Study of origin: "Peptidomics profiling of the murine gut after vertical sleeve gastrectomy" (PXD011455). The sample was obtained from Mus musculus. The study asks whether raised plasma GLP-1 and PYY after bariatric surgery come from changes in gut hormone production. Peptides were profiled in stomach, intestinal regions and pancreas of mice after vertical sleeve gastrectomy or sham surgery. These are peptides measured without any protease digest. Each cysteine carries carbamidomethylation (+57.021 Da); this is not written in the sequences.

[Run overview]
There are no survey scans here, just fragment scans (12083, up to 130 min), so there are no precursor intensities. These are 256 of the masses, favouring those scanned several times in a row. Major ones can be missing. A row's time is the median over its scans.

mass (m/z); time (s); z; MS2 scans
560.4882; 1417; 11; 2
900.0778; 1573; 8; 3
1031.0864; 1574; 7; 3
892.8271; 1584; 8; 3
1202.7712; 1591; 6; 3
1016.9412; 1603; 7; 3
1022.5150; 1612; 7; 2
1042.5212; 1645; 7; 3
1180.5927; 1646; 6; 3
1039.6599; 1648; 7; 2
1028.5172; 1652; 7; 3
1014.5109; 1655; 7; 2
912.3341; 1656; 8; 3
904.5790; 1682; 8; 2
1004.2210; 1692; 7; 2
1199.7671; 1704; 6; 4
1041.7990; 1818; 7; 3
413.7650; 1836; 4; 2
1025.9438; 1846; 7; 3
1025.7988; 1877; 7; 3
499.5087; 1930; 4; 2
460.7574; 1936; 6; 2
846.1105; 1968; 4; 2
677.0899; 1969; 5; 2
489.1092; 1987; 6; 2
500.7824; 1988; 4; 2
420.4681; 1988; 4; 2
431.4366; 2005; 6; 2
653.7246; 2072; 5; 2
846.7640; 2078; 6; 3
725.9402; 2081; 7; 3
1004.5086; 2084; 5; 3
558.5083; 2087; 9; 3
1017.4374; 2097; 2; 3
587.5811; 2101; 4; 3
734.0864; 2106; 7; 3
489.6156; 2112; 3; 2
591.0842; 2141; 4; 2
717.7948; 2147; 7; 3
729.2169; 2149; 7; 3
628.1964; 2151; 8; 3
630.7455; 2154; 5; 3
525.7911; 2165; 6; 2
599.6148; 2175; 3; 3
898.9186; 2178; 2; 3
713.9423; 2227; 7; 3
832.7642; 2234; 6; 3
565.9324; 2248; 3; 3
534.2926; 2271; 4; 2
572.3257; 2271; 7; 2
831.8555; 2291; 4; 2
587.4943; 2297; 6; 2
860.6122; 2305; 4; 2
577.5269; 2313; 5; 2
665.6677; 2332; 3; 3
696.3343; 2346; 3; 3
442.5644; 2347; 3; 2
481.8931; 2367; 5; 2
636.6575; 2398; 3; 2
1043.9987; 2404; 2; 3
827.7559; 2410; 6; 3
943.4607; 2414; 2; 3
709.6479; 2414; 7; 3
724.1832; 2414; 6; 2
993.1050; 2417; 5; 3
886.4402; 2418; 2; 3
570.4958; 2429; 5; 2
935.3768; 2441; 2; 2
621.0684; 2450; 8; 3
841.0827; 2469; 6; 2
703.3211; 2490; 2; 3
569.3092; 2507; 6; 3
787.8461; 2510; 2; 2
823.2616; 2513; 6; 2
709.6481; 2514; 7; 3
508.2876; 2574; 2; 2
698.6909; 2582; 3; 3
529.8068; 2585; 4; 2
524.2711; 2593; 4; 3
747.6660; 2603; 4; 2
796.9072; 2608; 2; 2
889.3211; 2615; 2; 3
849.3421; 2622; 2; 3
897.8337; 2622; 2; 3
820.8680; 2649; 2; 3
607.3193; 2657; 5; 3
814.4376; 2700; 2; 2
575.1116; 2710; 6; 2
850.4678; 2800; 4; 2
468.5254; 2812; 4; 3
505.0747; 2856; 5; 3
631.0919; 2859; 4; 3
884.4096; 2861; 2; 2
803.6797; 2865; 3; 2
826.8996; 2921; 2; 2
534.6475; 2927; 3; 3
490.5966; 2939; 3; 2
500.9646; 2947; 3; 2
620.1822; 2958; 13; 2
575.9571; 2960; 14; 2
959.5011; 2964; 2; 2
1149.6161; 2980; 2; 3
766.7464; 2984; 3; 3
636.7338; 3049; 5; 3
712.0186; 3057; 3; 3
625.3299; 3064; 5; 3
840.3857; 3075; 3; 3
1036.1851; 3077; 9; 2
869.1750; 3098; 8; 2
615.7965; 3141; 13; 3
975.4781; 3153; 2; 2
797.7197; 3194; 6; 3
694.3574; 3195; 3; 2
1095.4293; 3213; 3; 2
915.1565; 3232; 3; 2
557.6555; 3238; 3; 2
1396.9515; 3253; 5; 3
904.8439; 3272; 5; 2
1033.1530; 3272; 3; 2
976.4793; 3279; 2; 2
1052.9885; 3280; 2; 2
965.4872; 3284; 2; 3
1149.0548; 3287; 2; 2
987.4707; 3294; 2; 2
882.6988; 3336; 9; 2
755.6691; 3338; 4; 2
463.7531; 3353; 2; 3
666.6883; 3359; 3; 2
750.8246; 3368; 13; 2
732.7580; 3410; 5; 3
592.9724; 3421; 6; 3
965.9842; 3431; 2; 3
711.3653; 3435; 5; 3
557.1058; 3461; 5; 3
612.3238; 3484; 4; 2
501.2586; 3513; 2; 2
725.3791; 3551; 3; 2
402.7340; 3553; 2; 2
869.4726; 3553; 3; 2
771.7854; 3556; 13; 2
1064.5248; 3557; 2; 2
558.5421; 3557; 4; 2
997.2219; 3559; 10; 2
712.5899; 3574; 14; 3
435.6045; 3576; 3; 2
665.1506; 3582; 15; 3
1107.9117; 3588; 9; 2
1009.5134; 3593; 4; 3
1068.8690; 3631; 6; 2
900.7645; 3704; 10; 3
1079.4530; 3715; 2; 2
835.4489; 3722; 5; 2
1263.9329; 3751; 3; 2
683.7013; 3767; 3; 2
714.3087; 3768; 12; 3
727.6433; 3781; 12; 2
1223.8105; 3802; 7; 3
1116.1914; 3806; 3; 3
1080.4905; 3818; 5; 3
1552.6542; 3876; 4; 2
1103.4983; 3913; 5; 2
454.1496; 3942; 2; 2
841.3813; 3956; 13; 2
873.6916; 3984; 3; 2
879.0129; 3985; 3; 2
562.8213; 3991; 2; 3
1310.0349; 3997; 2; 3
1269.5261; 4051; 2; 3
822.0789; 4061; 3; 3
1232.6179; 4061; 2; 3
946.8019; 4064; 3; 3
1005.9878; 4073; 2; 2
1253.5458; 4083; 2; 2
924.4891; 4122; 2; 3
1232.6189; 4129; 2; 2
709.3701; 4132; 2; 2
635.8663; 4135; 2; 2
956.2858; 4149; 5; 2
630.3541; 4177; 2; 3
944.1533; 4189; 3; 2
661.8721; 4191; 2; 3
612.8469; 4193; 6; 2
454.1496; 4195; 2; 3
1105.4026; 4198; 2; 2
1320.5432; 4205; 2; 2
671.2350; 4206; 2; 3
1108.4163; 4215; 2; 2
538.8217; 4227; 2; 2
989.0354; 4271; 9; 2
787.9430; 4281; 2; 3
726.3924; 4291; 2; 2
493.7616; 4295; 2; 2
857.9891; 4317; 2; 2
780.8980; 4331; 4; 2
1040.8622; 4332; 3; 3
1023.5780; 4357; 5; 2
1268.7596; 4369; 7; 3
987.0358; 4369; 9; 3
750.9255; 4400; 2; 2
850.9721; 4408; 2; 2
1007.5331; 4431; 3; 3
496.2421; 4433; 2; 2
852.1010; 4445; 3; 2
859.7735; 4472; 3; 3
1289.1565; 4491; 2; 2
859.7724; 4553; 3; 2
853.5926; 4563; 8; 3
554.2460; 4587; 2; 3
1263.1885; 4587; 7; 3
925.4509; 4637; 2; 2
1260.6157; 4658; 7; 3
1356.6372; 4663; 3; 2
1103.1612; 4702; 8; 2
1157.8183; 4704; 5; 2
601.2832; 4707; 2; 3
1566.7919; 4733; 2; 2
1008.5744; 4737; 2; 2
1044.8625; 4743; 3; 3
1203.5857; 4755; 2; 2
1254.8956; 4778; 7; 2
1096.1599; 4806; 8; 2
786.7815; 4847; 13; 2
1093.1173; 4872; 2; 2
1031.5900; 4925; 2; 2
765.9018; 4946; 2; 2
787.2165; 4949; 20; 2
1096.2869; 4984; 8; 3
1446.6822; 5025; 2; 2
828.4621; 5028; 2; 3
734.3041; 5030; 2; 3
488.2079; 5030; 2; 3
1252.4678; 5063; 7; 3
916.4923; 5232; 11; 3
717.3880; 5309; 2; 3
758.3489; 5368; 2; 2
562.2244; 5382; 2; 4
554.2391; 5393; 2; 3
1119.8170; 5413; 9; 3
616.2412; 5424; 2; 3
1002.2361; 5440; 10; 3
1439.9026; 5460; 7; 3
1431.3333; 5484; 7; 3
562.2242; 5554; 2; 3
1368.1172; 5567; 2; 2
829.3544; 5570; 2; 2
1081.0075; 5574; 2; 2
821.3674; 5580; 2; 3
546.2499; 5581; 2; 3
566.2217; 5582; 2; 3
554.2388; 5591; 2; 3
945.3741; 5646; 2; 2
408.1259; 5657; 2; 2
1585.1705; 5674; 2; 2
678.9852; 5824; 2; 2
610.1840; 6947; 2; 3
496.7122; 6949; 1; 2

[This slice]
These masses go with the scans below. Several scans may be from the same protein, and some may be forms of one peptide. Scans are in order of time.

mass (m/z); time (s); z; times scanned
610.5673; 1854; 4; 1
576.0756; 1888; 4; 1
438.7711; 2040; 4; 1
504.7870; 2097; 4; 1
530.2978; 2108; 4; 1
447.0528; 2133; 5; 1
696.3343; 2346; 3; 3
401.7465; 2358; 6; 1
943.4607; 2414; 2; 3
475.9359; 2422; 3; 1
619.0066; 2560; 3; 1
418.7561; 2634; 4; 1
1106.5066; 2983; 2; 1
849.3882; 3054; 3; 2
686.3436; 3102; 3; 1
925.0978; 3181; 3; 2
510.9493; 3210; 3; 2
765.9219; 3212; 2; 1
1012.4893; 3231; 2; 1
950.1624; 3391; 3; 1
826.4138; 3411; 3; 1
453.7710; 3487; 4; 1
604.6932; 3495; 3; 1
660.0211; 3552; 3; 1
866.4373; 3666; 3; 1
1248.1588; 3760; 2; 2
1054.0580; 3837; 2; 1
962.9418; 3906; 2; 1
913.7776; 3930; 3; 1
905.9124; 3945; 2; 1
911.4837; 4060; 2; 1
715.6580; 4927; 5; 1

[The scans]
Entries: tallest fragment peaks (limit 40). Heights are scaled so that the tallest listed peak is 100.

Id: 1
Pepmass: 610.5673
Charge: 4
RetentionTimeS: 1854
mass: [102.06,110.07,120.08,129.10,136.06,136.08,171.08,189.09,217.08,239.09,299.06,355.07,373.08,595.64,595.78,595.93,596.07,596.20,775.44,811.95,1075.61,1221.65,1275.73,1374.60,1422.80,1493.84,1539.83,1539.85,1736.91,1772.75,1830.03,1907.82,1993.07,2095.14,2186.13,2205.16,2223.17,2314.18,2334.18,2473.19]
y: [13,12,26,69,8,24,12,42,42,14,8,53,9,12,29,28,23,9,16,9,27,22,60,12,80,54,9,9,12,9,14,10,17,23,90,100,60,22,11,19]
Annotation:
775.44 → y8
1075.61 → y11 +TAK
1275.73 → y13 +SL
1422.80 → y14 +F
1493.84 → y15 +A
811.95 → y16^2 +E
1736.91 → y17 +N
1993.07 → y19 +KQ
2223.17 → y21 +ET
217.08 → b2 +SE
2334.18 → b22
2205.16 → y21-18
189.09 → a2
102.06 → imm E
120.08 → imm F
Assignment: SEETKQNEAFSLTAKGKGRGTLS
Confidence in the match: high

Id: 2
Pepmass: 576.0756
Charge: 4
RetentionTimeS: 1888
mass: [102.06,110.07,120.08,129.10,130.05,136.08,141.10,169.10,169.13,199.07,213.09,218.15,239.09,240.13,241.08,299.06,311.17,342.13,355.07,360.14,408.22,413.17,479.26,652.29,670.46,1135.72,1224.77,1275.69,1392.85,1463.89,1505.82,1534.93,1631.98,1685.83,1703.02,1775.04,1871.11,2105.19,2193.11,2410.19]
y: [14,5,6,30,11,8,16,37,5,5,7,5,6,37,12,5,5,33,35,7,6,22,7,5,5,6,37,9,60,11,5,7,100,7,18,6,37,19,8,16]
Annotation:
218.15 → y2 +KA
670.46 → y6
1224.77 → y11
1392.85 → y13 +PA
1463.89 → y14 +A
1534.93 → y15 +A
1631.98 → y16 +P
1703.02 → y17 +A
1871.11 → y19 +PA
130.05 → b1 +(+42.01)-S
360.14 → b3 +ET
241.08 → b2-18
342.13 → b3-18
413.17 → b4-18
652.29 → b7-18
102.06 → a1
141.10 → int(AP-28)
169.10 → int(AP)
240.13 → int(APA)
311.17 → int(APAA)
408.22 → int(PAAPA)
479.26 → int(PAAPAA)
Assignment: (+42.01)-SETAPAAPAAPAPVEKTPVKKKA
Confidence in the match: very high

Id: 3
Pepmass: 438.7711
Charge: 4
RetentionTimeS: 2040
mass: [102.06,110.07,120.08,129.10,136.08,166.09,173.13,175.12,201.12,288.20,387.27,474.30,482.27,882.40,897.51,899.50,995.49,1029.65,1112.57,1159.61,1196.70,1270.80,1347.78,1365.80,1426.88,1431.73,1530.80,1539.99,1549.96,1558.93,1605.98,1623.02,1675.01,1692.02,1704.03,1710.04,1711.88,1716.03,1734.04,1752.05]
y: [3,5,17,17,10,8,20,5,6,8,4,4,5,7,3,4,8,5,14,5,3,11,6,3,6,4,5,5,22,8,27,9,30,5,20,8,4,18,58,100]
Annotation:
1270.80 → y13
1426.88 → y14 +R
1539.99 → y15 +L
482.27 → b4
201.12 → y2-18
1623.02 → y16-18
1752.05 → precursor
Assignment: (-17.03)-QTLRIIVVTLAAALSSL
Confidence in the match: low
Other candidates: EPVLTRIKENRKRI (very low)
Another sequence also explains some of the peaks.

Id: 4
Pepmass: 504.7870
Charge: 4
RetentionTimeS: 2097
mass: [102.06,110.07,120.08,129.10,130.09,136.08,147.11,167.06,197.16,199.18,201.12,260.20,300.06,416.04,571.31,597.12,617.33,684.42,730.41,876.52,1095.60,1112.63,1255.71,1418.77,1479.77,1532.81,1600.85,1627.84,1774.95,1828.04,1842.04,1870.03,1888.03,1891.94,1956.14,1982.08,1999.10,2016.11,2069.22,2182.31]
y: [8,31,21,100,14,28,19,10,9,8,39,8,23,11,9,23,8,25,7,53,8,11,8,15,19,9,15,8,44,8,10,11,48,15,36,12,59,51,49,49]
Annotation:
147.11 → y1 +K
260.20 → y2 +L
876.52 → y7
1255.71 → y10 +ELH
1418.77 → y11 +Y
1532.81 → y12 +N
1774.95 → y15 +GGK
1888.03 → y16 +L
1870.03 → b16
129.10 → y1-18
130.09 → y1-17
617.33 → int(PDKYI)
730.41 → int(PDKYIL)
102.06 → imm E
110.07 → imm H
136.08 → imm Y
Assignment: KLGGKNYELHPDKYILK
Confidence in the match: very high

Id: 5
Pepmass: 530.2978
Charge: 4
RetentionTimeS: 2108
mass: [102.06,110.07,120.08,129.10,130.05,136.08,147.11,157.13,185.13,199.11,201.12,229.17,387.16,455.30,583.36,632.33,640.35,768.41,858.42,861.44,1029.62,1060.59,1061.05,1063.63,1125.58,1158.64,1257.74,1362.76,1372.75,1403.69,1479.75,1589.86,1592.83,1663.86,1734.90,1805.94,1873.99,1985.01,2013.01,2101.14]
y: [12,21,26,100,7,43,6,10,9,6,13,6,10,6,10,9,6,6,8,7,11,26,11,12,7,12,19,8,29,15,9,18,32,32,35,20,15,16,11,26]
Annotation:
1029.62 → y9
1158.64 → y10 +E
1257.74 → y11 +V
1372.75 → y12 +D
768.41 → y13^2 +Y
1592.83 → y14 +G
1663.86 → y15 +A
1734.90 → y16 +A
1805.94 → y17 +A
640.35 → y18^3 +L
455.30 → b5
583.36 → b7 +AG
861.44 → b9 +YD
102.06 → imm E
136.08 → imm Y
Assignment: KALAAAGYDVEKNNSRIKLG
Confidence in the match: very high

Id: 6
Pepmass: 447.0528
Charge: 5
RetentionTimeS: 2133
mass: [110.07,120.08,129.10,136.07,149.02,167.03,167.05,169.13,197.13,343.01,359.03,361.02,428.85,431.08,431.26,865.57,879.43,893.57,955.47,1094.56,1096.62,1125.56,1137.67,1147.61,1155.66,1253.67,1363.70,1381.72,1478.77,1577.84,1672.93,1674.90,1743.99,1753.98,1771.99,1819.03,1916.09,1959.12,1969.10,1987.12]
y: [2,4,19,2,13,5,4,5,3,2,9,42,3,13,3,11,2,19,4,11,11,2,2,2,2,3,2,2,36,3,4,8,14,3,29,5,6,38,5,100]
Annotation:
1137.67 → y10
1094.56 → b9
1819.03 → b15
1916.09 → b16 +P
1987.12 → b17 +A
1969.10 → b17-18
1959.12 → a17
120.08 → imm F
Assignment: SKVTCKKFDLRVSIRPAPE
Confidence in the match: low

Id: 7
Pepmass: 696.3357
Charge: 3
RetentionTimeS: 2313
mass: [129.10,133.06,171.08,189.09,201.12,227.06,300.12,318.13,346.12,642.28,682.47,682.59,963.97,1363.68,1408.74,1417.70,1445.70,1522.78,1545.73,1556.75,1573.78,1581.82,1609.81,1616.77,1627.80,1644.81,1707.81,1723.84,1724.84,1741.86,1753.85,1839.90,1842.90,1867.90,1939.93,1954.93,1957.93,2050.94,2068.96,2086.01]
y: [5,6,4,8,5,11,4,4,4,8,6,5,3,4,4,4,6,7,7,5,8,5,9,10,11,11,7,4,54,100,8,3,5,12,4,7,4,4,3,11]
Annotation:
133.06 → y1 +N
642.28 → y6
1573.78 → y15
1644.81 → y16 +A
1741.86 → y17 +P
1842.90 → y18 +T
1957.93 → y19 +D
346.12 → b3 +(+42.01)-SDT
1445.70 → b14
1753.85 → b17 +PPN
1867.90 → b18 +N
1954.93 → b19 +S
1556.75 → y15-17
1723.84 → y17-18
1724.84 → y17-17
1939.93 → y19-18
227.06 → b2-18
318.13 → a3
1417.70 → a14
1839.90 → a18
171.08 → int(ST-18)
189.09 → int(ST)
Assignment: (+42.01)-SDTPASTFGGRRAVPPNNSN
Confidence in the match: high

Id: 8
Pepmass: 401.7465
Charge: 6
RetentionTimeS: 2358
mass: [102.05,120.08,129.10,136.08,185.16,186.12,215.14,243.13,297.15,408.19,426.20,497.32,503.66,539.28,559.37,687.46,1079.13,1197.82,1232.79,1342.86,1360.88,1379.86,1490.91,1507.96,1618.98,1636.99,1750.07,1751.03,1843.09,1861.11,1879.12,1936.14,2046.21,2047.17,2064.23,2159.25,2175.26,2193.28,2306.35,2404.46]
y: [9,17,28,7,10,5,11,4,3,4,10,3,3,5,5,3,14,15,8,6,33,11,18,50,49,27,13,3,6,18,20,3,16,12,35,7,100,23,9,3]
Annotation:
559.37 → y5
687.46 → y6 +K
1197.82 → y10
1360.88 → y11 +Y
1507.96 → y12 +F
1636.99 → y13 +E
1750.07 → y14 +L
1879.12 → y15 +E
2064.23 → y17 +GK
2193.28 → y18 +E
2306.35 → y19 +L
129.10 → y1-18
186.12 → y2-18
1490.91 → y12-17
1618.98 → y13-18
1861.11 → y15-18
2046.21 → y17-18
2175.26 → y18-18
185.16 → a2
215.14 → int(LE-28)
243.13 → int(LE)
102.05 → imm E
120.08 → imm F
136.08 → imm Y
Assignment: VLEGKELEFYLRKIKARKGK
Confidence in the match: very high

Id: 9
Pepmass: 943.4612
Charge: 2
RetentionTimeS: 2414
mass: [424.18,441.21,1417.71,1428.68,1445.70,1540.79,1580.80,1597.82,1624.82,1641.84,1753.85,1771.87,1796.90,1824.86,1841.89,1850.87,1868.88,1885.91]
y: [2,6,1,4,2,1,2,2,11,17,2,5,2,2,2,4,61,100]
Against scan 7, this peptide measures about 201.08 Da lighter. Shared peaks include scan 7's b14 and b17. Moved by the same mass: that scan's y6 to 441.21 (y4 here), y17 to 1540.79 (y15 here), y18 to 1641.84 (y16 here).
Annotation:
441.21 → y4
1540.79 → y15
1641.84 → y16 +T
1445.70 → b14
1753.85 → b17 +PPN
424.18 → y4-17
1624.82 → y16-17
1428.68 → b14-17
1417.71 → a14
1885.91 → precursor
Assignment: (+42.01)-SDTPASTFGGRRAVPPNN
Confidence in the match: low

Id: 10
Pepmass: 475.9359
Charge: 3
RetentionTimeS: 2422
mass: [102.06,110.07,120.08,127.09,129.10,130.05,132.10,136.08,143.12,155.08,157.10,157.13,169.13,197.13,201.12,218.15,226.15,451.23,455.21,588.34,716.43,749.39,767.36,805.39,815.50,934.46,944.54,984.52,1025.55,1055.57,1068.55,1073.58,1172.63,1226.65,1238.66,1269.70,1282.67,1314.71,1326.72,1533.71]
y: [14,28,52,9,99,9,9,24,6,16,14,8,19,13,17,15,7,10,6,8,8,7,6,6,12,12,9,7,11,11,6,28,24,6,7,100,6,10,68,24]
Annotation:
218.15 → y2 +KA
588.34 → y5 +ELQ
716.43 → y6 +K
815.50 → y7 +V
944.54 → y8 +E
1073.58 → y9 +E
1269.70 → y11 +PV
1326.72 → y12 +G
157.10 → b2 +VG
201.12 → y2-17
1055.57 → y9-18
129.10 → a2
226.15 → a3
127.09 → int(GP-28)
155.08 → int(GP)
169.13 → int(PV-28)
197.13 → int(PV)
455.21 → int(PVEE)
102.06 → imm E
Assignment: VGPVEEVKELQKA
Confidence in the match: very high

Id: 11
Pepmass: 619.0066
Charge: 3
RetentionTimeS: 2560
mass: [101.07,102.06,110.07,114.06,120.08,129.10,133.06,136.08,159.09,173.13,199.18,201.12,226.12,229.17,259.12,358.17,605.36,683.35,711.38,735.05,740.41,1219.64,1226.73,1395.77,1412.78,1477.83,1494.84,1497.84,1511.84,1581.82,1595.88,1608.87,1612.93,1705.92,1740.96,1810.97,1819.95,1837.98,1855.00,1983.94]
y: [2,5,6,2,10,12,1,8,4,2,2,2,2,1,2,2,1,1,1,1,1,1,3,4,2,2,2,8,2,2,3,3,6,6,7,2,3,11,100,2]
Annotation:
133.06 → y1 +N
358.17 → y3 +PQ
1226.73 → y10
1412.78 → y12 +AD
1511.84 → y13 +V
1612.93 → y14 +T
114.06 → b1 +(+42.01)-A
1497.84 → b13
605.36 → y10-17^2
1395.77 → y12-17
1494.84 → y13-17
1595.88 → y14-17
740.41 → b13-18^2
1705.92 → b15-17
1855.00 → precursor
101.07 → imm Q
102.06 → imm E
Assignment: (+42.01)-AETVADTRRLITKPQN
Confidence in the match: high

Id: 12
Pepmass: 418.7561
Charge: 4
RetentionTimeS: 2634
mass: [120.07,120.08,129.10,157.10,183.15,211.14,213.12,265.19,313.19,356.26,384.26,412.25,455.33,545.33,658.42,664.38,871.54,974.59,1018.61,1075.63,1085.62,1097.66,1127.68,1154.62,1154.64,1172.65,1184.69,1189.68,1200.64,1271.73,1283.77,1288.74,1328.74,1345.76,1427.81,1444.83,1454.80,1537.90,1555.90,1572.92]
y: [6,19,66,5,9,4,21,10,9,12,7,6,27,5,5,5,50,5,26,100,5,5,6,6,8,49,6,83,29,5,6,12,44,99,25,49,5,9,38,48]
Annotation:
120.07 → y1 +T
545.33 → y5
658.42 → y6 +I
871.54 → y8 +GR
1018.61 → y9 +F
1075.63 → y10 +G
1189.68 → y11 +N
1288.74 → y12 +V
1345.76 → y13 +G
1444.83 → y14 +V
1572.92 → y15 +K
384.26 → b4
1127.68 → b11
1184.69 → b12 +G
1172.65 → y11-17
1328.74 → y13-17
664.38 → y13-18^2
1427.81 → y14-17
1555.90 → y15-17
211.14 → b2-17
356.26 → a4
129.10 → int(VG-28)
157.10 → int(VG)
120.08 → imm F
Assignment: VKVGVNGFGRIGRLVT
Confidence in the match: very high

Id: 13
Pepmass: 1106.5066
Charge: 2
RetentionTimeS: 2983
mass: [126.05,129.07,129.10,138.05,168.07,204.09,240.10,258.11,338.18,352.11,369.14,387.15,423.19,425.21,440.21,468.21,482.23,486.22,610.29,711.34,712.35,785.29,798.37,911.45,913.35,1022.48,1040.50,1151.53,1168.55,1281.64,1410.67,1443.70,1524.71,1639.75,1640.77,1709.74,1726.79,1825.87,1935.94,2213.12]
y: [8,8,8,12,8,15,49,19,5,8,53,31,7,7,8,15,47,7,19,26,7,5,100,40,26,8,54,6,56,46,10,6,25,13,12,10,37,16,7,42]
Annotation:
338.18 → y2 +RY
425.21 → y3 +S
482.23 → y4 +G
610.29 → y5 +Q
711.34 → y6 +T
798.37 → y7 +S
911.45 → y8 +L
1040.50 → y9 +E
1168.55 → y10 +Q
1281.64 → y11 +L
1410.67 → y12 +E
1524.71 → y13 +N
1639.75 → y14 +D
1726.79 → y15 +S
258.11 → b2 +EQ
387.15 → b3 +E
486.22 → b4 +V
1022.48 → y9-18
1151.53 → y10-17
1709.74 → y15-17
240.10 → b2-18
369.14 → b3-18
468.21 → b4-18
785.29 → b7-17
913.35 → b8-18
Assignment: EQEVSDNELQELSTQGSRY
Confidence in the match: very high

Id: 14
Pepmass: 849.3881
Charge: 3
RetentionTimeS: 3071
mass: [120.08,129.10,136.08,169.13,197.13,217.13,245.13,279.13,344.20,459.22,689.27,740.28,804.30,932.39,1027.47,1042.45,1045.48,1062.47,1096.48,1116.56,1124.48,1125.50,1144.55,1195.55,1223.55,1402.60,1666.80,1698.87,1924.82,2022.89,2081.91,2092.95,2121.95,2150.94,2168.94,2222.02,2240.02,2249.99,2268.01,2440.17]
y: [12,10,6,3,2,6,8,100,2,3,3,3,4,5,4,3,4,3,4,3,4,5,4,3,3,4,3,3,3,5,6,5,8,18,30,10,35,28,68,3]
Annotation:
279.13 → y2 +PY
1125.50 → y9
1402.60 → y12 +GGY
245.13 → b2 +FP
344.20 → b3 +V
459.22 → b4 +D
689.27 → b6 +DD
804.30 → b7 +D
932.39 → b8 +K
1045.48 → b9 +I
1144.55 → b10 +V
2081.91 → b18
2168.94 → b19 +S
2268.01 → b20 +V
1027.47 → b9-18
2150.94 → b19-18
2249.99 → b20-18
217.13 → a2
1116.56 → a10
2240.02 → a20
169.13 → int(PV-28)
197.13 → int(PV)
120.08 → imm F
136.08 → imm Y
Assignment: FPVDDDDKIVGGYTCRENSVPY
Confidence in the match: very high

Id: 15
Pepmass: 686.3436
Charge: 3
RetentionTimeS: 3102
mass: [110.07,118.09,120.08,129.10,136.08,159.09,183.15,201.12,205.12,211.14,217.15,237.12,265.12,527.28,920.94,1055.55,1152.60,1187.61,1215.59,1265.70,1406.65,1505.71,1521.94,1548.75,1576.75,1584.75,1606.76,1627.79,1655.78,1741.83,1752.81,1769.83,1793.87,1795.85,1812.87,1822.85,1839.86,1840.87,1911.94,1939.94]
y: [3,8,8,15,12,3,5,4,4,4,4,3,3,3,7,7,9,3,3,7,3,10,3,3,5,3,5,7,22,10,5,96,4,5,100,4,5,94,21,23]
Annotation:
118.09 → y1 +V
217.15 → y2 +V
265.12 → b2 +YT
1584.75 → b13
1655.78 → b14 +A
1769.83 → b15 +N
1840.87 → b16 +A
920.94 → b16^2
1939.94 → b17 +V
1752.81 → b15-17
1822.85 → b16-18
237.12 → a2
1627.79 → a14
1741.83 → a15
1812.87 → a16
1911.94 → a17
201.12 → int(TV)
120.08 → imm F
136.08 → imm Y
Assignment: YTVFDRDNNRVGFANAVV
Confidence in the match: high

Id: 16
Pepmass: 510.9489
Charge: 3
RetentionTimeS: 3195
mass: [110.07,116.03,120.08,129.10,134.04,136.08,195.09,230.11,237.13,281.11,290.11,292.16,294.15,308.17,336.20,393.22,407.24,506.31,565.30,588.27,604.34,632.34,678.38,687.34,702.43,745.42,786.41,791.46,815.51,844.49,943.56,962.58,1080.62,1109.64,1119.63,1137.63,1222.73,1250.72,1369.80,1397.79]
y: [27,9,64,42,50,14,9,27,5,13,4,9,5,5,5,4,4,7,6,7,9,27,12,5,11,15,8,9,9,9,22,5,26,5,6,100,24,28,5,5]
Annotation:
134.04 → y1 +D
281.11 → y2 +F
588.27 → y5 +HGL
687.34 → y6 +V
786.41 → y7 +V
632.34 → b6
745.42 → b7 +I
844.49 → b8 +V
943.56 → b9 +V
1080.62 → b10 +H
1137.63 → b11 +G
1250.72 → b12 +L
1397.79 → b13 +F
116.03 → y1-18
290.11 → b3-18
1119.63 → b11-18
604.34 → a6
1109.64 → a11
1222.73 → a12
1369.80 → a13
195.09 → int(HG)
237.13 → int(VH)
292.16 → int(YK)
294.15 → int(VHG)
308.17 → int(HGL)
336.20 → int(VVH)
393.22 → int(VVHG)
407.24 → int(VHGL)
110.07 → imm H
120.08 → imm F
136.08 → imm Y
Assignment: GSYKPVIVVHGLFD
Confidence in the match: very high

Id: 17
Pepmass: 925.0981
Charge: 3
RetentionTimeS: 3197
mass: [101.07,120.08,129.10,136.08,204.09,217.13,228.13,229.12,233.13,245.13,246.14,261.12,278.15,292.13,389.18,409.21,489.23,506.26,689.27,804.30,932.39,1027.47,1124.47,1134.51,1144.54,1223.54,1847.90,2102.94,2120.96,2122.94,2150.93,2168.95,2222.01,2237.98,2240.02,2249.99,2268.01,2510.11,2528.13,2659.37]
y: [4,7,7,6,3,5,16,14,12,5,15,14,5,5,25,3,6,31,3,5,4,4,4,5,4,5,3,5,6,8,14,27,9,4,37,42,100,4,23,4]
Compared with scan 14, the neutral mass is about 227.13 Da heavier. Recurring here: scan 14's b2, b6, b7, b8, b10, b19 and b20. Moved by the same mass: that scan's y2 to 506.26 (y4 here).
Annotation:
246.14 → y2 +QV
409.21 → y3 +Y
506.26 → y4 +P
245.13 → b2 +FP
689.27 → b6
804.30 → b7 +D
932.39 → b8 +K
1144.54 → b10 +IV
2168.95 → b19
2268.01 → b20 +V
1134.51 → b20^2
2528.13 → b22 +PY
228.13 → y2-18
229.12 → y2-17
489.23 → y4-17
1027.47 → b9-18
2150.93 → b19-18
2249.99 → b20-18
2510.11 → b22-18
217.13 → a2
2240.02 → a20
233.13 → int(PY-28)
261.12 → int(PY)
292.13 → int(YQ)
389.18 → int(PYQ)
120.08 → imm F
136.08 → imm Y
Assignment: FPVDDDDKIVGGYTCRENSVPYQV
Confidence in the match: high

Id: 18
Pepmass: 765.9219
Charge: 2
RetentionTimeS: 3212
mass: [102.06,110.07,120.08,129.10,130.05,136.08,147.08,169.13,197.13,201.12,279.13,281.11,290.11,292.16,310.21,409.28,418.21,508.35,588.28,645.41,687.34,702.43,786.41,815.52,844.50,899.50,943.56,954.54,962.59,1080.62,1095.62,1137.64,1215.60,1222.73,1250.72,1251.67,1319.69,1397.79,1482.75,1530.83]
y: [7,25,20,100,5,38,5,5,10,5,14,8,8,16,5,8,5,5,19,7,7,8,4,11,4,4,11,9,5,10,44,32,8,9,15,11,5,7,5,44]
The same neutral mass as scan 16, in a different charge state and at about the same time. The peaks in common include scan 16's b10, b11, b12, b13, y2, y5, y6 and y7.
Annotation:
281.11 → y2 +FD
588.28 → y5 +HGL
687.34 → y6 +V
786.41 → y7 +V
899.50 → y8 +I
1095.62 → y10 +PV
943.56 → b9
1080.62 → b10 +H
1137.64 → b11 +G
1250.72 → b12 +L
1397.79 → b13 +F
290.11 → b3-18
418.21 → b4-18
1222.73 → a12
1530.83 → precursor
169.13 → int(PV-28)
197.13 → int(PV)
292.16 → int(YK)
310.21 → int(PVI)
409.28 → int(PVIV)
508.35 → int(PVIVV)
645.41 → int(PVIVVH)
110.07 → imm H
120.08 → imm F
136.08 → imm Y
Assignment: GSYKPVIVVHGLFD
Confidence in the match: very high

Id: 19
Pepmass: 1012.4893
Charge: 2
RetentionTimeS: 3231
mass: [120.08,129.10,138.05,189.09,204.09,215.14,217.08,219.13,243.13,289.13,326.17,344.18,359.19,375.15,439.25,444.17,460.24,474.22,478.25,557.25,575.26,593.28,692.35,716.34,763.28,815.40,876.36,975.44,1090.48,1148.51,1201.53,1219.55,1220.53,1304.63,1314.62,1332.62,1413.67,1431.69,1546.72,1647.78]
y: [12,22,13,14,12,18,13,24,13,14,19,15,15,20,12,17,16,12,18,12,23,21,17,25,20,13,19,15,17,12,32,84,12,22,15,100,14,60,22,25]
Annotation:
219.13 → y2 +SL
478.25 → y5 +TGT
593.28 → y6 +D
692.35 → y7 +V
243.13 → b2 +EL
344.18 → b3 +T
1219.55 → b11
1332.62 → b12 +I
1431.69 → b13 +V
1546.72 → b14 +D
1647.78 → b15 +T
359.19 → y4-18
460.24 → y5-18
575.26 → y6-18
326.17 → b3-18
439.25 → b4-18
1201.53 → b11-18
1314.62 → b12-18
1413.67 → b13-18
215.14 → a2
1304.63 → a12
189.09 → int(TS)
217.08 → int(DT)
289.13 → int(CK)
375.15 → int(DTGT)
Assignment: ELTLCKGGCEAIVDTGTSL
Confidence in the match: very high

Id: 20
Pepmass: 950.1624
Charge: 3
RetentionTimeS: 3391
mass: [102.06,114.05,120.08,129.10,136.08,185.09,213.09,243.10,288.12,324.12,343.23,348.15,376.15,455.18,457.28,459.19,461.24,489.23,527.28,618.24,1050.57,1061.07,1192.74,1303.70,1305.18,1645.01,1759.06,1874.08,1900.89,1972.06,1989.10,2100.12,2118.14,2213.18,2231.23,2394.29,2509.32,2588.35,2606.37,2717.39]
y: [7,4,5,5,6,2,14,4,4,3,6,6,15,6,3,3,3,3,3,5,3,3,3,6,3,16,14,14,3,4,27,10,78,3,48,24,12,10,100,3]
Annotation:
343.23 → y3 +PVK
457.28 → y4 +N
1192.74 → y10
1645.01 → y14
1759.06 → y15 +N
1874.08 → y16 +D
1989.10 → y17 +D
2118.14 → y18 +E
2231.23 → y19 +I
2394.29 → y20 +Y
2509.32 → y21 +D
2606.37 → y22 +P
1303.70 → y22^2
114.05 → b1 +(+42.01)-A
243.10 → b2 +E
455.18 → b4 +PD
618.24 → b5 +Y
129.10 → y1-18
1050.57 → y18-18^2
2588.35 → y22-18
2717.39 → y23-18
185.09 → int(PD-28)
213.09 → int(PD)
376.15 → int(PDY)
489.23 → int(PDYI)
102.06 → imm E
136.08 → imm Y
Assignment: (+42.01)-AEPDYIEDDNPELIRPQKLINPVK
Confidence in the match: very high

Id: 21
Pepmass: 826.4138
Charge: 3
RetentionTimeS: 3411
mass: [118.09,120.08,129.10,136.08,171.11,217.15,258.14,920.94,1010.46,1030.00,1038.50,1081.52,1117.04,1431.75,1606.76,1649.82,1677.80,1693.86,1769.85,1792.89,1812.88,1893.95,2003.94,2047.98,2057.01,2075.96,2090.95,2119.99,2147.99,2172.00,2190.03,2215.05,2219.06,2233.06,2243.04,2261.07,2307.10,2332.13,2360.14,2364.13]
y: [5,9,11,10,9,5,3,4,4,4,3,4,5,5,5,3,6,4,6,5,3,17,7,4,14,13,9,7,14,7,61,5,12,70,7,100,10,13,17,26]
Relative to scan 15, the neutral mass is about 420.21 Da heavier. The peaks in common include scan 15's y1 and y2. Moved by the same mass: scan 15's b14 to 2075.96 (b18 here), b15 to 2190.03 (b19 here), b16 to 2261.07 (b20 here), b17 to 2360.14 (b21 here).
Annotation:
118.09 → y1 +V
217.15 → y2 +V
1431.75 → y13
1792.89 → y16 +VFD
1893.95 → y17 +T
2057.01 → y18 +Y
2307.10 → y20 +SY
2364.13 → y21 +G
171.11 → b2 +IG
258.14 → b3 +S
2075.96 → b18
1038.50 → b18^2
2190.03 → b19 +N
2261.07 → b20 +A
2360.14 → b21 +V
2172.00 → b19-18
2243.04 → b20-18
2047.98 → a18
2233.06 → a20
2332.13 → a21
120.08 → imm F
136.08 → imm Y
Assignment: IGSYYTVFDRDNNRVGFANAVV
Confidence in the match: very high

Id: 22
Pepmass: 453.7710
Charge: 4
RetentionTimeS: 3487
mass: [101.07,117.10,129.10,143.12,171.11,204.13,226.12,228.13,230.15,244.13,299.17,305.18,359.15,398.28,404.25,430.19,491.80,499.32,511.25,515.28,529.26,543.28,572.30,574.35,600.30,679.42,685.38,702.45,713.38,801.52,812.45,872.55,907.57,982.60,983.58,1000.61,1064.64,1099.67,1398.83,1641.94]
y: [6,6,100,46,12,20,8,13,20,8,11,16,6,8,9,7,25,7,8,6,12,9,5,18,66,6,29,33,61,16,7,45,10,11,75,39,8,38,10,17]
Annotation:
204.13 → y2 +KG
305.18 → y3 +T
404.25 → y4 +V
574.35 → y6 +GL
702.45 → y7 +K
801.52 → y8 +V
872.55 → y9 +A
1000.61 → y10 +Q
1099.67 → y11 +V
1398.83 → y14 +DAI
1641.94 → y16 +DK
171.11 → b2 +GI
529.26 → b5 +DKD
600.30 → b6 +A
713.38 → b7 +I
812.45 → b8 +V
499.32 → y5-18
982.60 → y10-18
983.58 → y10-17
491.80 → y10-18^2
511.25 → b5-18
143.12 → a2
572.30 → a6
685.38 → a7
228.13 → int(VQ)
230.15 → int(TK)
244.13 → int(DK)
299.17 → int(VQA)
359.15 → int(DKD)
398.28 → int(VKGL)
430.19 → int(DKDA)
101.07 → imm Q
Assignment: GIDKDAIVQAVKGLVTKG
Confidence in the match: very high

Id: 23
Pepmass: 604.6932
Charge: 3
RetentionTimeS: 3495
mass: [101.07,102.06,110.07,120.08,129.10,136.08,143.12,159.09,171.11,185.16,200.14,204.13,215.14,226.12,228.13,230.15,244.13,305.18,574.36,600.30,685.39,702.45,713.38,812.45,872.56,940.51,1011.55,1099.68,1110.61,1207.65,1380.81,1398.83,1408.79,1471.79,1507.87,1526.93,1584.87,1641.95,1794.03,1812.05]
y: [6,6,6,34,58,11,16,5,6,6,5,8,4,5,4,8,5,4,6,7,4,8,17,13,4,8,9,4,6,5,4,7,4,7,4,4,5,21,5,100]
Same neutral mass as scan 22, at another charge and at about the same time. Shared peaks include scan 22's y2, y3, y6, y7, y9, y11, y14 and y16.
Annotation:
204.13 → y2 +KG
305.18 → y3 +T
574.36 → y6 +GLV
702.45 → y7 +K
872.56 → y9 +AV
1099.68 → y11 +VQ
1398.83 → y14 +DAI
1526.93 → y15 +K
1641.95 → y16 +D
171.11 → b2 +GI
600.30 → b6
713.38 → b7 +I
812.45 → b8 +V
940.51 → b9 +Q
1011.55 → b10 +A
1110.61 → b11 +V
1408.79 → b14 +KGL
1507.87 → b15 +V
1380.81 → y14-18
143.12 → a2
685.39 → a7
1812.05 → precursor
101.07 → imm Q
Assignment: GIDKDAIVQAVKGLVTKG
Confidence in the match: very high

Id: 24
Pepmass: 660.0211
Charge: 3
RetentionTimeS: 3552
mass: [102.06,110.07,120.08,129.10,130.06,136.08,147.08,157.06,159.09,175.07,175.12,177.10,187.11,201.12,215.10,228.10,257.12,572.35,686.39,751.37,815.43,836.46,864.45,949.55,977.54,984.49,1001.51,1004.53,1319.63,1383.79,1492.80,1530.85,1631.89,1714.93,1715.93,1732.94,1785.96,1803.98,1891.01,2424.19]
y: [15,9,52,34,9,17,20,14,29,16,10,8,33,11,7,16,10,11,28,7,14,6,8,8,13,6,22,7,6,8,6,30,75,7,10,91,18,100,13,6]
Annotation:
175.12 → y1 +R
572.35 → y5
686.39 → y6 +N
815.43 → y7 +E
1001.51 → y8 +W
1383.79 → y11 +RLL
1530.85 → y12 +F
1631.89 → y13 +T
1732.94 → y14 +T
1803.98 → y15 +A
1891.01 → y16 +S
175.07 → b2 +SS
751.37 → b7
864.45 → b8 +L
977.54 → b9 +L
984.49 → y8-17
1714.93 → y14-18
1715.93 → y14-17
157.06 → b2-18
228.10 → b3-18
147.08 → a2
836.46 → a8
949.55 → a9
102.06 → imm E
120.08 → imm F
159.09 → imm W
Assignment: SSATTFRLLWENGNLLR
Confidence in the match: very high

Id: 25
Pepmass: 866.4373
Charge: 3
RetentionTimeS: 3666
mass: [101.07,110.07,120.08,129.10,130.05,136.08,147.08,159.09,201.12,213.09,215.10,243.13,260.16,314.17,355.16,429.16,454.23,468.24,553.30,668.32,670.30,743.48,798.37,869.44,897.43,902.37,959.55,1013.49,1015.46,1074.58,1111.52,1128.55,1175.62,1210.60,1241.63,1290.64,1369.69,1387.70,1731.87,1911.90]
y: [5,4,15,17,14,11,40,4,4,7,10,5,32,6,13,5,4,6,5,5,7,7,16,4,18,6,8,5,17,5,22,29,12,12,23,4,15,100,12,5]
Annotation:
147.08 → y1 +Q
260.16 → y2 +L
743.48 → y6
959.55 → y8 +SE
1074.58 → y9 +D
1175.62 → y10 +T
1290.64 → y11 +D
1387.70 → y12 +P
215.10 → b2 +VD
314.17 → b3 +V
553.30 → b6 +PAA
668.32 → b7 +D
1111.52 → b11
1210.60 → b12 +V
130.05 → y1-17
243.13 → y2-17
1369.69 → y12-18
201.12 → int(LS)
213.09 → int(PD)
355.16 → int(PAAD)
429.16 → int(PDTD)
468.24 → int(PAADL)
Assignment: VDVPAADLSDQVPDTDSETRIILQ
Confidence in the match: very high

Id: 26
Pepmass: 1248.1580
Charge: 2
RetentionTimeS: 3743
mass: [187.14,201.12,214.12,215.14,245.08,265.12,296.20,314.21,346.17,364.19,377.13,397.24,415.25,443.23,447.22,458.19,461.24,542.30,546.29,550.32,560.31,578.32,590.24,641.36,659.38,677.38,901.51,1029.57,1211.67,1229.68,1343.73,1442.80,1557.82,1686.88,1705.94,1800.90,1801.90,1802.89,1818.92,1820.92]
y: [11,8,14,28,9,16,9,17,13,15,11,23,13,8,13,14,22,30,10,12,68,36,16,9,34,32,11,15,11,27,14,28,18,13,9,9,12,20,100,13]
Annotation:
377.13 → y3 +DEN
590.24 → y5 +NV
1818.92 → y16
215.14 → b2 +TL
314.21 → b3 +V
415.25 → b4 +T
578.32 → b5 +Y
677.38 → b6 +V
1705.94 → b15
245.08 → y2-17
458.19 → y4-18
1800.90 → y16-18
1801.90 → y16-17
296.20 → b3-18
397.24 → b4-18
560.31 → b5-18
659.38 → b6-18
187.14 → a2
550.32 → a5
201.12 → int(VT)
214.12 → int(VN)
265.12 → int(TY)
346.17 → int(VTY-18)
364.19 → int(VTY)
443.23 → int(QTVN)
461.24 → int(TYVP)
546.29 → int(PVTTF)
Assignment: TLVTYVPVTTFKNLQTVNVDEN
Confidence in the match: high

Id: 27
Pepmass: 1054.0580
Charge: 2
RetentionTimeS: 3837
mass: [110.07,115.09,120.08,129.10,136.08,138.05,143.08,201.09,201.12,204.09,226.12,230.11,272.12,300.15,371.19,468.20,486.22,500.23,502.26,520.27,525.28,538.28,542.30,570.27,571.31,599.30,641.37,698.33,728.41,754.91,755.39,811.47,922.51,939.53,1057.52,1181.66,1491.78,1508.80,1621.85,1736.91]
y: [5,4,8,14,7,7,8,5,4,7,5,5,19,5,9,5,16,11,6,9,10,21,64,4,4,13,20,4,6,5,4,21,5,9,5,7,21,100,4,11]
Annotation:
542.30 → y5
641.37 → y6 +V
811.47 → y8 +GL
939.53 → y9 +Q
1181.66 → y11 +EL
1508.80 → y14 +PTE
754.91 → y14^2
1736.91 → y16 +DL
143.08 → b2 +AA
272.12 → b3 +E
371.19 → b4 +V
486.22 → b5 +D
599.30 → b6 +L
525.28 → y5-17
922.51 → y9-17
1491.78 → y14-17
468.20 → b5-18
115.09 → a2
201.09 → int(AE)
300.15 → int(AEV)
500.23 → int(EELQ)
570.27 → int(PTEEL)
698.33 → int(PTEELQ)
Assignment: AAEVDLPTEELQGLVPRGVN
Confidence in the match: very high

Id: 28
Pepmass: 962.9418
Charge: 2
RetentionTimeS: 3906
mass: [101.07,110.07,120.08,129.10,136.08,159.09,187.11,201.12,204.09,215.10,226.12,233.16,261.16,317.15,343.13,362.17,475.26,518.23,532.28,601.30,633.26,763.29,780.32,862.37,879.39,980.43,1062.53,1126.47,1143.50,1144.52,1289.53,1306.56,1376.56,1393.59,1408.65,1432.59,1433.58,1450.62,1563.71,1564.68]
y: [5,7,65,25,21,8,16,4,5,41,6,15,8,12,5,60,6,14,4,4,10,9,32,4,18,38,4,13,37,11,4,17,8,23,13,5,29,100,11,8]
Annotation:
518.23 → y4
633.26 → y5 +D
780.32 → y6 +F
879.39 → y7 +V
980.43 → y8 +T
1143.50 → y9 +Y
1306.56 → y10 +Y
1393.59 → y11 +S
1450.62 → y12 +G
1563.71 → y13 +I
215.10 → b2 +DV
362.17 → b3 +F
475.26 → b4 +I
532.28 → b5 +G
763.29 → y6-17
862.37 → y7-17
1126.47 → y9-17
1289.53 → y10-17
1376.56 → y11-17
1433.58 → y12-17
601.30 → b6-18
187.11 → a2
201.12 → int(TV)
233.16 → int(FI-28)
261.16 → int(FI)
120.08 → imm F
136.08 → imm Y
Assignment: DVFIGSYYTVFDRDNN
Confidence in the match: very high

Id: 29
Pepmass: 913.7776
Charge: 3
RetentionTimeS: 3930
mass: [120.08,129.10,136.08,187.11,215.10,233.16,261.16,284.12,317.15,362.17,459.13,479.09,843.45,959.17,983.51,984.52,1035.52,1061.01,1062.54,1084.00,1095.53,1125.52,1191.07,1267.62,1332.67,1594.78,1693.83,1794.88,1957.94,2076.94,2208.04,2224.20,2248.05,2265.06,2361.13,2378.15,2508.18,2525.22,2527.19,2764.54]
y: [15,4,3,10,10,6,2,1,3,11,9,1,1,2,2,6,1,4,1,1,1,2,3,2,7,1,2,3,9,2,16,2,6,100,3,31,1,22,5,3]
Against scan 28, the neutral mass is about 814.44 Da heavier. Recurring here: that scan's b2 and b3. Shifted by that mass: that scan's y4 to 1332.67 (y12 here), y6 to 1594.78 (y14 here), y7 to 1693.83 (y15 here), y8 to 1794.88 (y16 here), y9 to 1957.94 (y17 here).
Annotation:
1332.67 → y12
1594.78 → y14 +FD
1693.83 → y15 +V
1794.88 → y16 +T
1957.94 → y17 +Y
1061.01 → y18^2 +Y
2208.04 → y19 +S
2265.06 → y20 +G
2378.15 → y21 +I
2525.22 → y22 +F
215.10 → b2 +DV
362.17 → b3 +F
1095.53 → y19-18^2
2248.05 → y20-17
2361.13 → y21-17
2508.18 → y22-17
187.11 → a2
233.16 → int(FI-28)
261.16 → int(FI)
120.08 → imm F
136.08 → imm Y
Assignment: DVFIGSYYTVFDRDNNRVGFANAV
Confidence in the match: high

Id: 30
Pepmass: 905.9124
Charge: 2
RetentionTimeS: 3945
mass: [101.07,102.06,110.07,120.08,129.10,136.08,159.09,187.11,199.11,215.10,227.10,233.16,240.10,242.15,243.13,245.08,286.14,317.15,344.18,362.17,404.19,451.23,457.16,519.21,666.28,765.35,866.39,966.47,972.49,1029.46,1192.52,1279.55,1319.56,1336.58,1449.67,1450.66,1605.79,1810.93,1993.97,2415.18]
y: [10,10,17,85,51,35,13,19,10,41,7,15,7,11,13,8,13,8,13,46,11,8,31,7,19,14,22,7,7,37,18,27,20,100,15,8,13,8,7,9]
Compared with scan 28, the neutral mass is about 114.06 Da lighter. The peaks in common include scan 28's b2 and b3. Moved by the same mass: scan 28's y7 to 765.35 (y6 here), y9 to 1029.46 (y8 here), y10 to 1192.52 (y9 here), y11 to 1279.55 (y10 here), y12 to 1336.58 (y11 here).
Annotation:
404.19 → y3 +RDN
519.21 → y4 +D
666.28 → y5 +F
765.35 → y6 +V
866.39 → y7 +T
1029.46 → y8 +Y
1192.52 → y9 +Y
1279.55 → y10 +S
1336.58 → y11 +G
1449.67 → y12 +I
215.10 → b2 +DV
362.17 → b3 +F
1319.56 → y11-17
187.11 → a2
120.08 → imm F
136.08 → imm Y
Assignment: DVFIGSYYTVFDRDN
Confidence in the match: high

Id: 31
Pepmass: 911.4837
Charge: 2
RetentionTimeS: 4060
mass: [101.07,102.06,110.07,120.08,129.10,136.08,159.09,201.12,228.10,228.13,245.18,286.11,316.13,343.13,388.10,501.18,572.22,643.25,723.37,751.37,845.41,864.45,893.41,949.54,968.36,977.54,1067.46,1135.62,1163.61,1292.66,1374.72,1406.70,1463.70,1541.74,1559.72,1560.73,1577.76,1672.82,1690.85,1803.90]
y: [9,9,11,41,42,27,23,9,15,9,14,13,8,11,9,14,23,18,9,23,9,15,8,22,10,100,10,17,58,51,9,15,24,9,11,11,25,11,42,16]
Relative to scan 24, this peptide measures about 156.09 Da lighter. The peaks in common include scan 24's b7, b8 and b9. Moved by the same mass: that scan's y8 to 845.41 (y7 here).
Annotation:
245.18 → y2 +LL
845.41 → y7
751.37 → b7
864.45 → b8 +L
977.54 → b9 +L
1163.61 → b10 +W
1292.66 → b11 +E
1406.70 → b12 +N
1577.76 → b14 +GN
1690.85 → b15 +L
228.10 → b3-18
1560.73 → b14-17
1672.82 → b15-18
949.54 → a9
1135.62 → a10
228.13 → int(NL)
286.11 → int(NGN)
316.13 → int(WE)
102.06 → imm E
120.08 → imm F
159.09 → imm W
Assignment: SSATTFRLLWENGNLL
Confidence in the match: high

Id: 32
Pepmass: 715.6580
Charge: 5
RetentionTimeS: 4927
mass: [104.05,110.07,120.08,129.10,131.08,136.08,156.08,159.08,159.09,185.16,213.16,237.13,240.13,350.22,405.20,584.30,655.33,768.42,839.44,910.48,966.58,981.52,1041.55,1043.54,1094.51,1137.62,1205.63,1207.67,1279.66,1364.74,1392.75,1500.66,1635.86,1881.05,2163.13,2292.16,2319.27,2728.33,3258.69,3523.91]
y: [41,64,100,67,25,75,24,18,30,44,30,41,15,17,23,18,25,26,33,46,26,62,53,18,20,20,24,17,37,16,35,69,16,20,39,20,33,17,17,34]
Annotation: -
Assignment: none found

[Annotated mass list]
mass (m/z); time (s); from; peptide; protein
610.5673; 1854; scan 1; SEETKQNEAFSLTAKGKGRGTLS; C3
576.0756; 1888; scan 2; (+42.01)-SETAPAAPAAPAPVEKTPVKKKA; H1-3
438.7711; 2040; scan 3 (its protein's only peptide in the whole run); (-17.03)-QTLRIIVVTLAAALSSL (uncertain); Slc22a28, if the peptide is right (rests on one peptide)
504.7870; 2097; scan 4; KLGGKNYELHPDKYILK; Ctsd
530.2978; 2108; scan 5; KALAAAGYDVEKNNSRIKLG; H1-3 (or a close relative)
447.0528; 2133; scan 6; SKVTCKKFDLRVSIRPAPE (uncertain); C3, if the peptide is right
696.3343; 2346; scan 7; (+42.01)-SDTPASTFGGRRAVPPNNSN; F13a1
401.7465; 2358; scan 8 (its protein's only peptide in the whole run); VLEGKELEFYLRKIKARKGK; Rps8 (rests on one peptide)
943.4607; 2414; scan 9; (+42.01)-SDTPASTFGGRRAVPPNN (uncertain); F13a1, if the peptide is right
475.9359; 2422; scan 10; VGPVEEVKELQKA; Ctsd
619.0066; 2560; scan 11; (+42.01)-AETVADTRRLITKPQN; Snx3
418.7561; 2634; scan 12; VKVGVNGFGRIGRLVT; Gapdh
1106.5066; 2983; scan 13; EQEVSDNELQELSTQGSRY; Clu
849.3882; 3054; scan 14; FPVDDDDKIVGGYTCRENSVPY; Try4
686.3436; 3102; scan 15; YTVFDRDNNRVGFANAVV; Ctsd
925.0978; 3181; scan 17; FPVDDDDKIVGGYTCRENSVPYQV; Try4
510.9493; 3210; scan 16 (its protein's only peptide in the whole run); GSYKPVIVVHGLFD; Ppt2 (rests on one peptide)
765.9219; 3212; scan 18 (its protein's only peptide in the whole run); GSYKPVIVVHGLFD; Ppt2 (rests on one peptide)
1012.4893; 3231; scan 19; ELTLCKGGCEAIVDTGTSL; Ctsd
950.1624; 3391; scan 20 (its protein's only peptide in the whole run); (+42.01)-AEPDYIEDDNPELIRPQKLINPVK; Fam107b (rests on one peptide)
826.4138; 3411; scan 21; IGSYYTVFDRDNNRVGFANAVV; Ctsd
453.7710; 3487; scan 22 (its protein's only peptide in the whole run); GIDKDAIVQAVKGLVTKG; Tkt (rests on one peptide)
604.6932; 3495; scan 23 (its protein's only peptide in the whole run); GIDKDAIVQAVKGLVTKG; Tkt (rests on one peptide)
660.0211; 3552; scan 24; SSATTFRLLWENGNLLR; C3
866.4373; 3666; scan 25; VDVPAADLSDQVPDTDSETRIILQ; C3
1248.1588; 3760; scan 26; TLVTYVPVTTFKNLQTVNVDEN; Rpl31
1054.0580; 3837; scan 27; AAEVDLPTEELQGLVPRGVN; F13a1
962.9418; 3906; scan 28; DVFIGSYYTVFDRDNN; Ctsd
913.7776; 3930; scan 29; DVFIGSYYTVFDRDNNRVGFANAV; Ctsd
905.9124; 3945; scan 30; DVFIGSYYTVFDRDN; Ctsd
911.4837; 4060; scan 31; SSATTFRLLWENGNLL; C3
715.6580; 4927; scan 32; not assigned; -

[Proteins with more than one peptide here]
- Scans 1, 24, 25 and 31: 4 peptides of Complement C3 (C3, P01027). These scans cover residues 960-983 and 1304-1343 of its 1663 residues. Scan 6 may belong here too.
- Scans 2 and 5: 2 peptides of Histone H1.3 (H1-3, P43277). These scans cover residues 2-24 and 65-84 of its 221 residues. 1 of the peptides could also come from a close relative.
- Scans 4, 10, 15, 19, 21, 28, 29 and 30: 8 peptides of Cathepsin D (Ctsd, P18242). These scans cover residues 280-298, 300-312, 339-355 and 385-409 of its 410 residues.
- Scans 7 and 27: 2 peptides of Coagulation factor XIII A chain (F13a1, Q8BH61). These scans cover residues 2-41 of its 732 residues. Scan 9 may belong here too.
- Scans 14 and 17: 2 peptides of Trypsin-4 (Try4, Q9R0T7). These scans cover residues 16-39 of its 246 residues.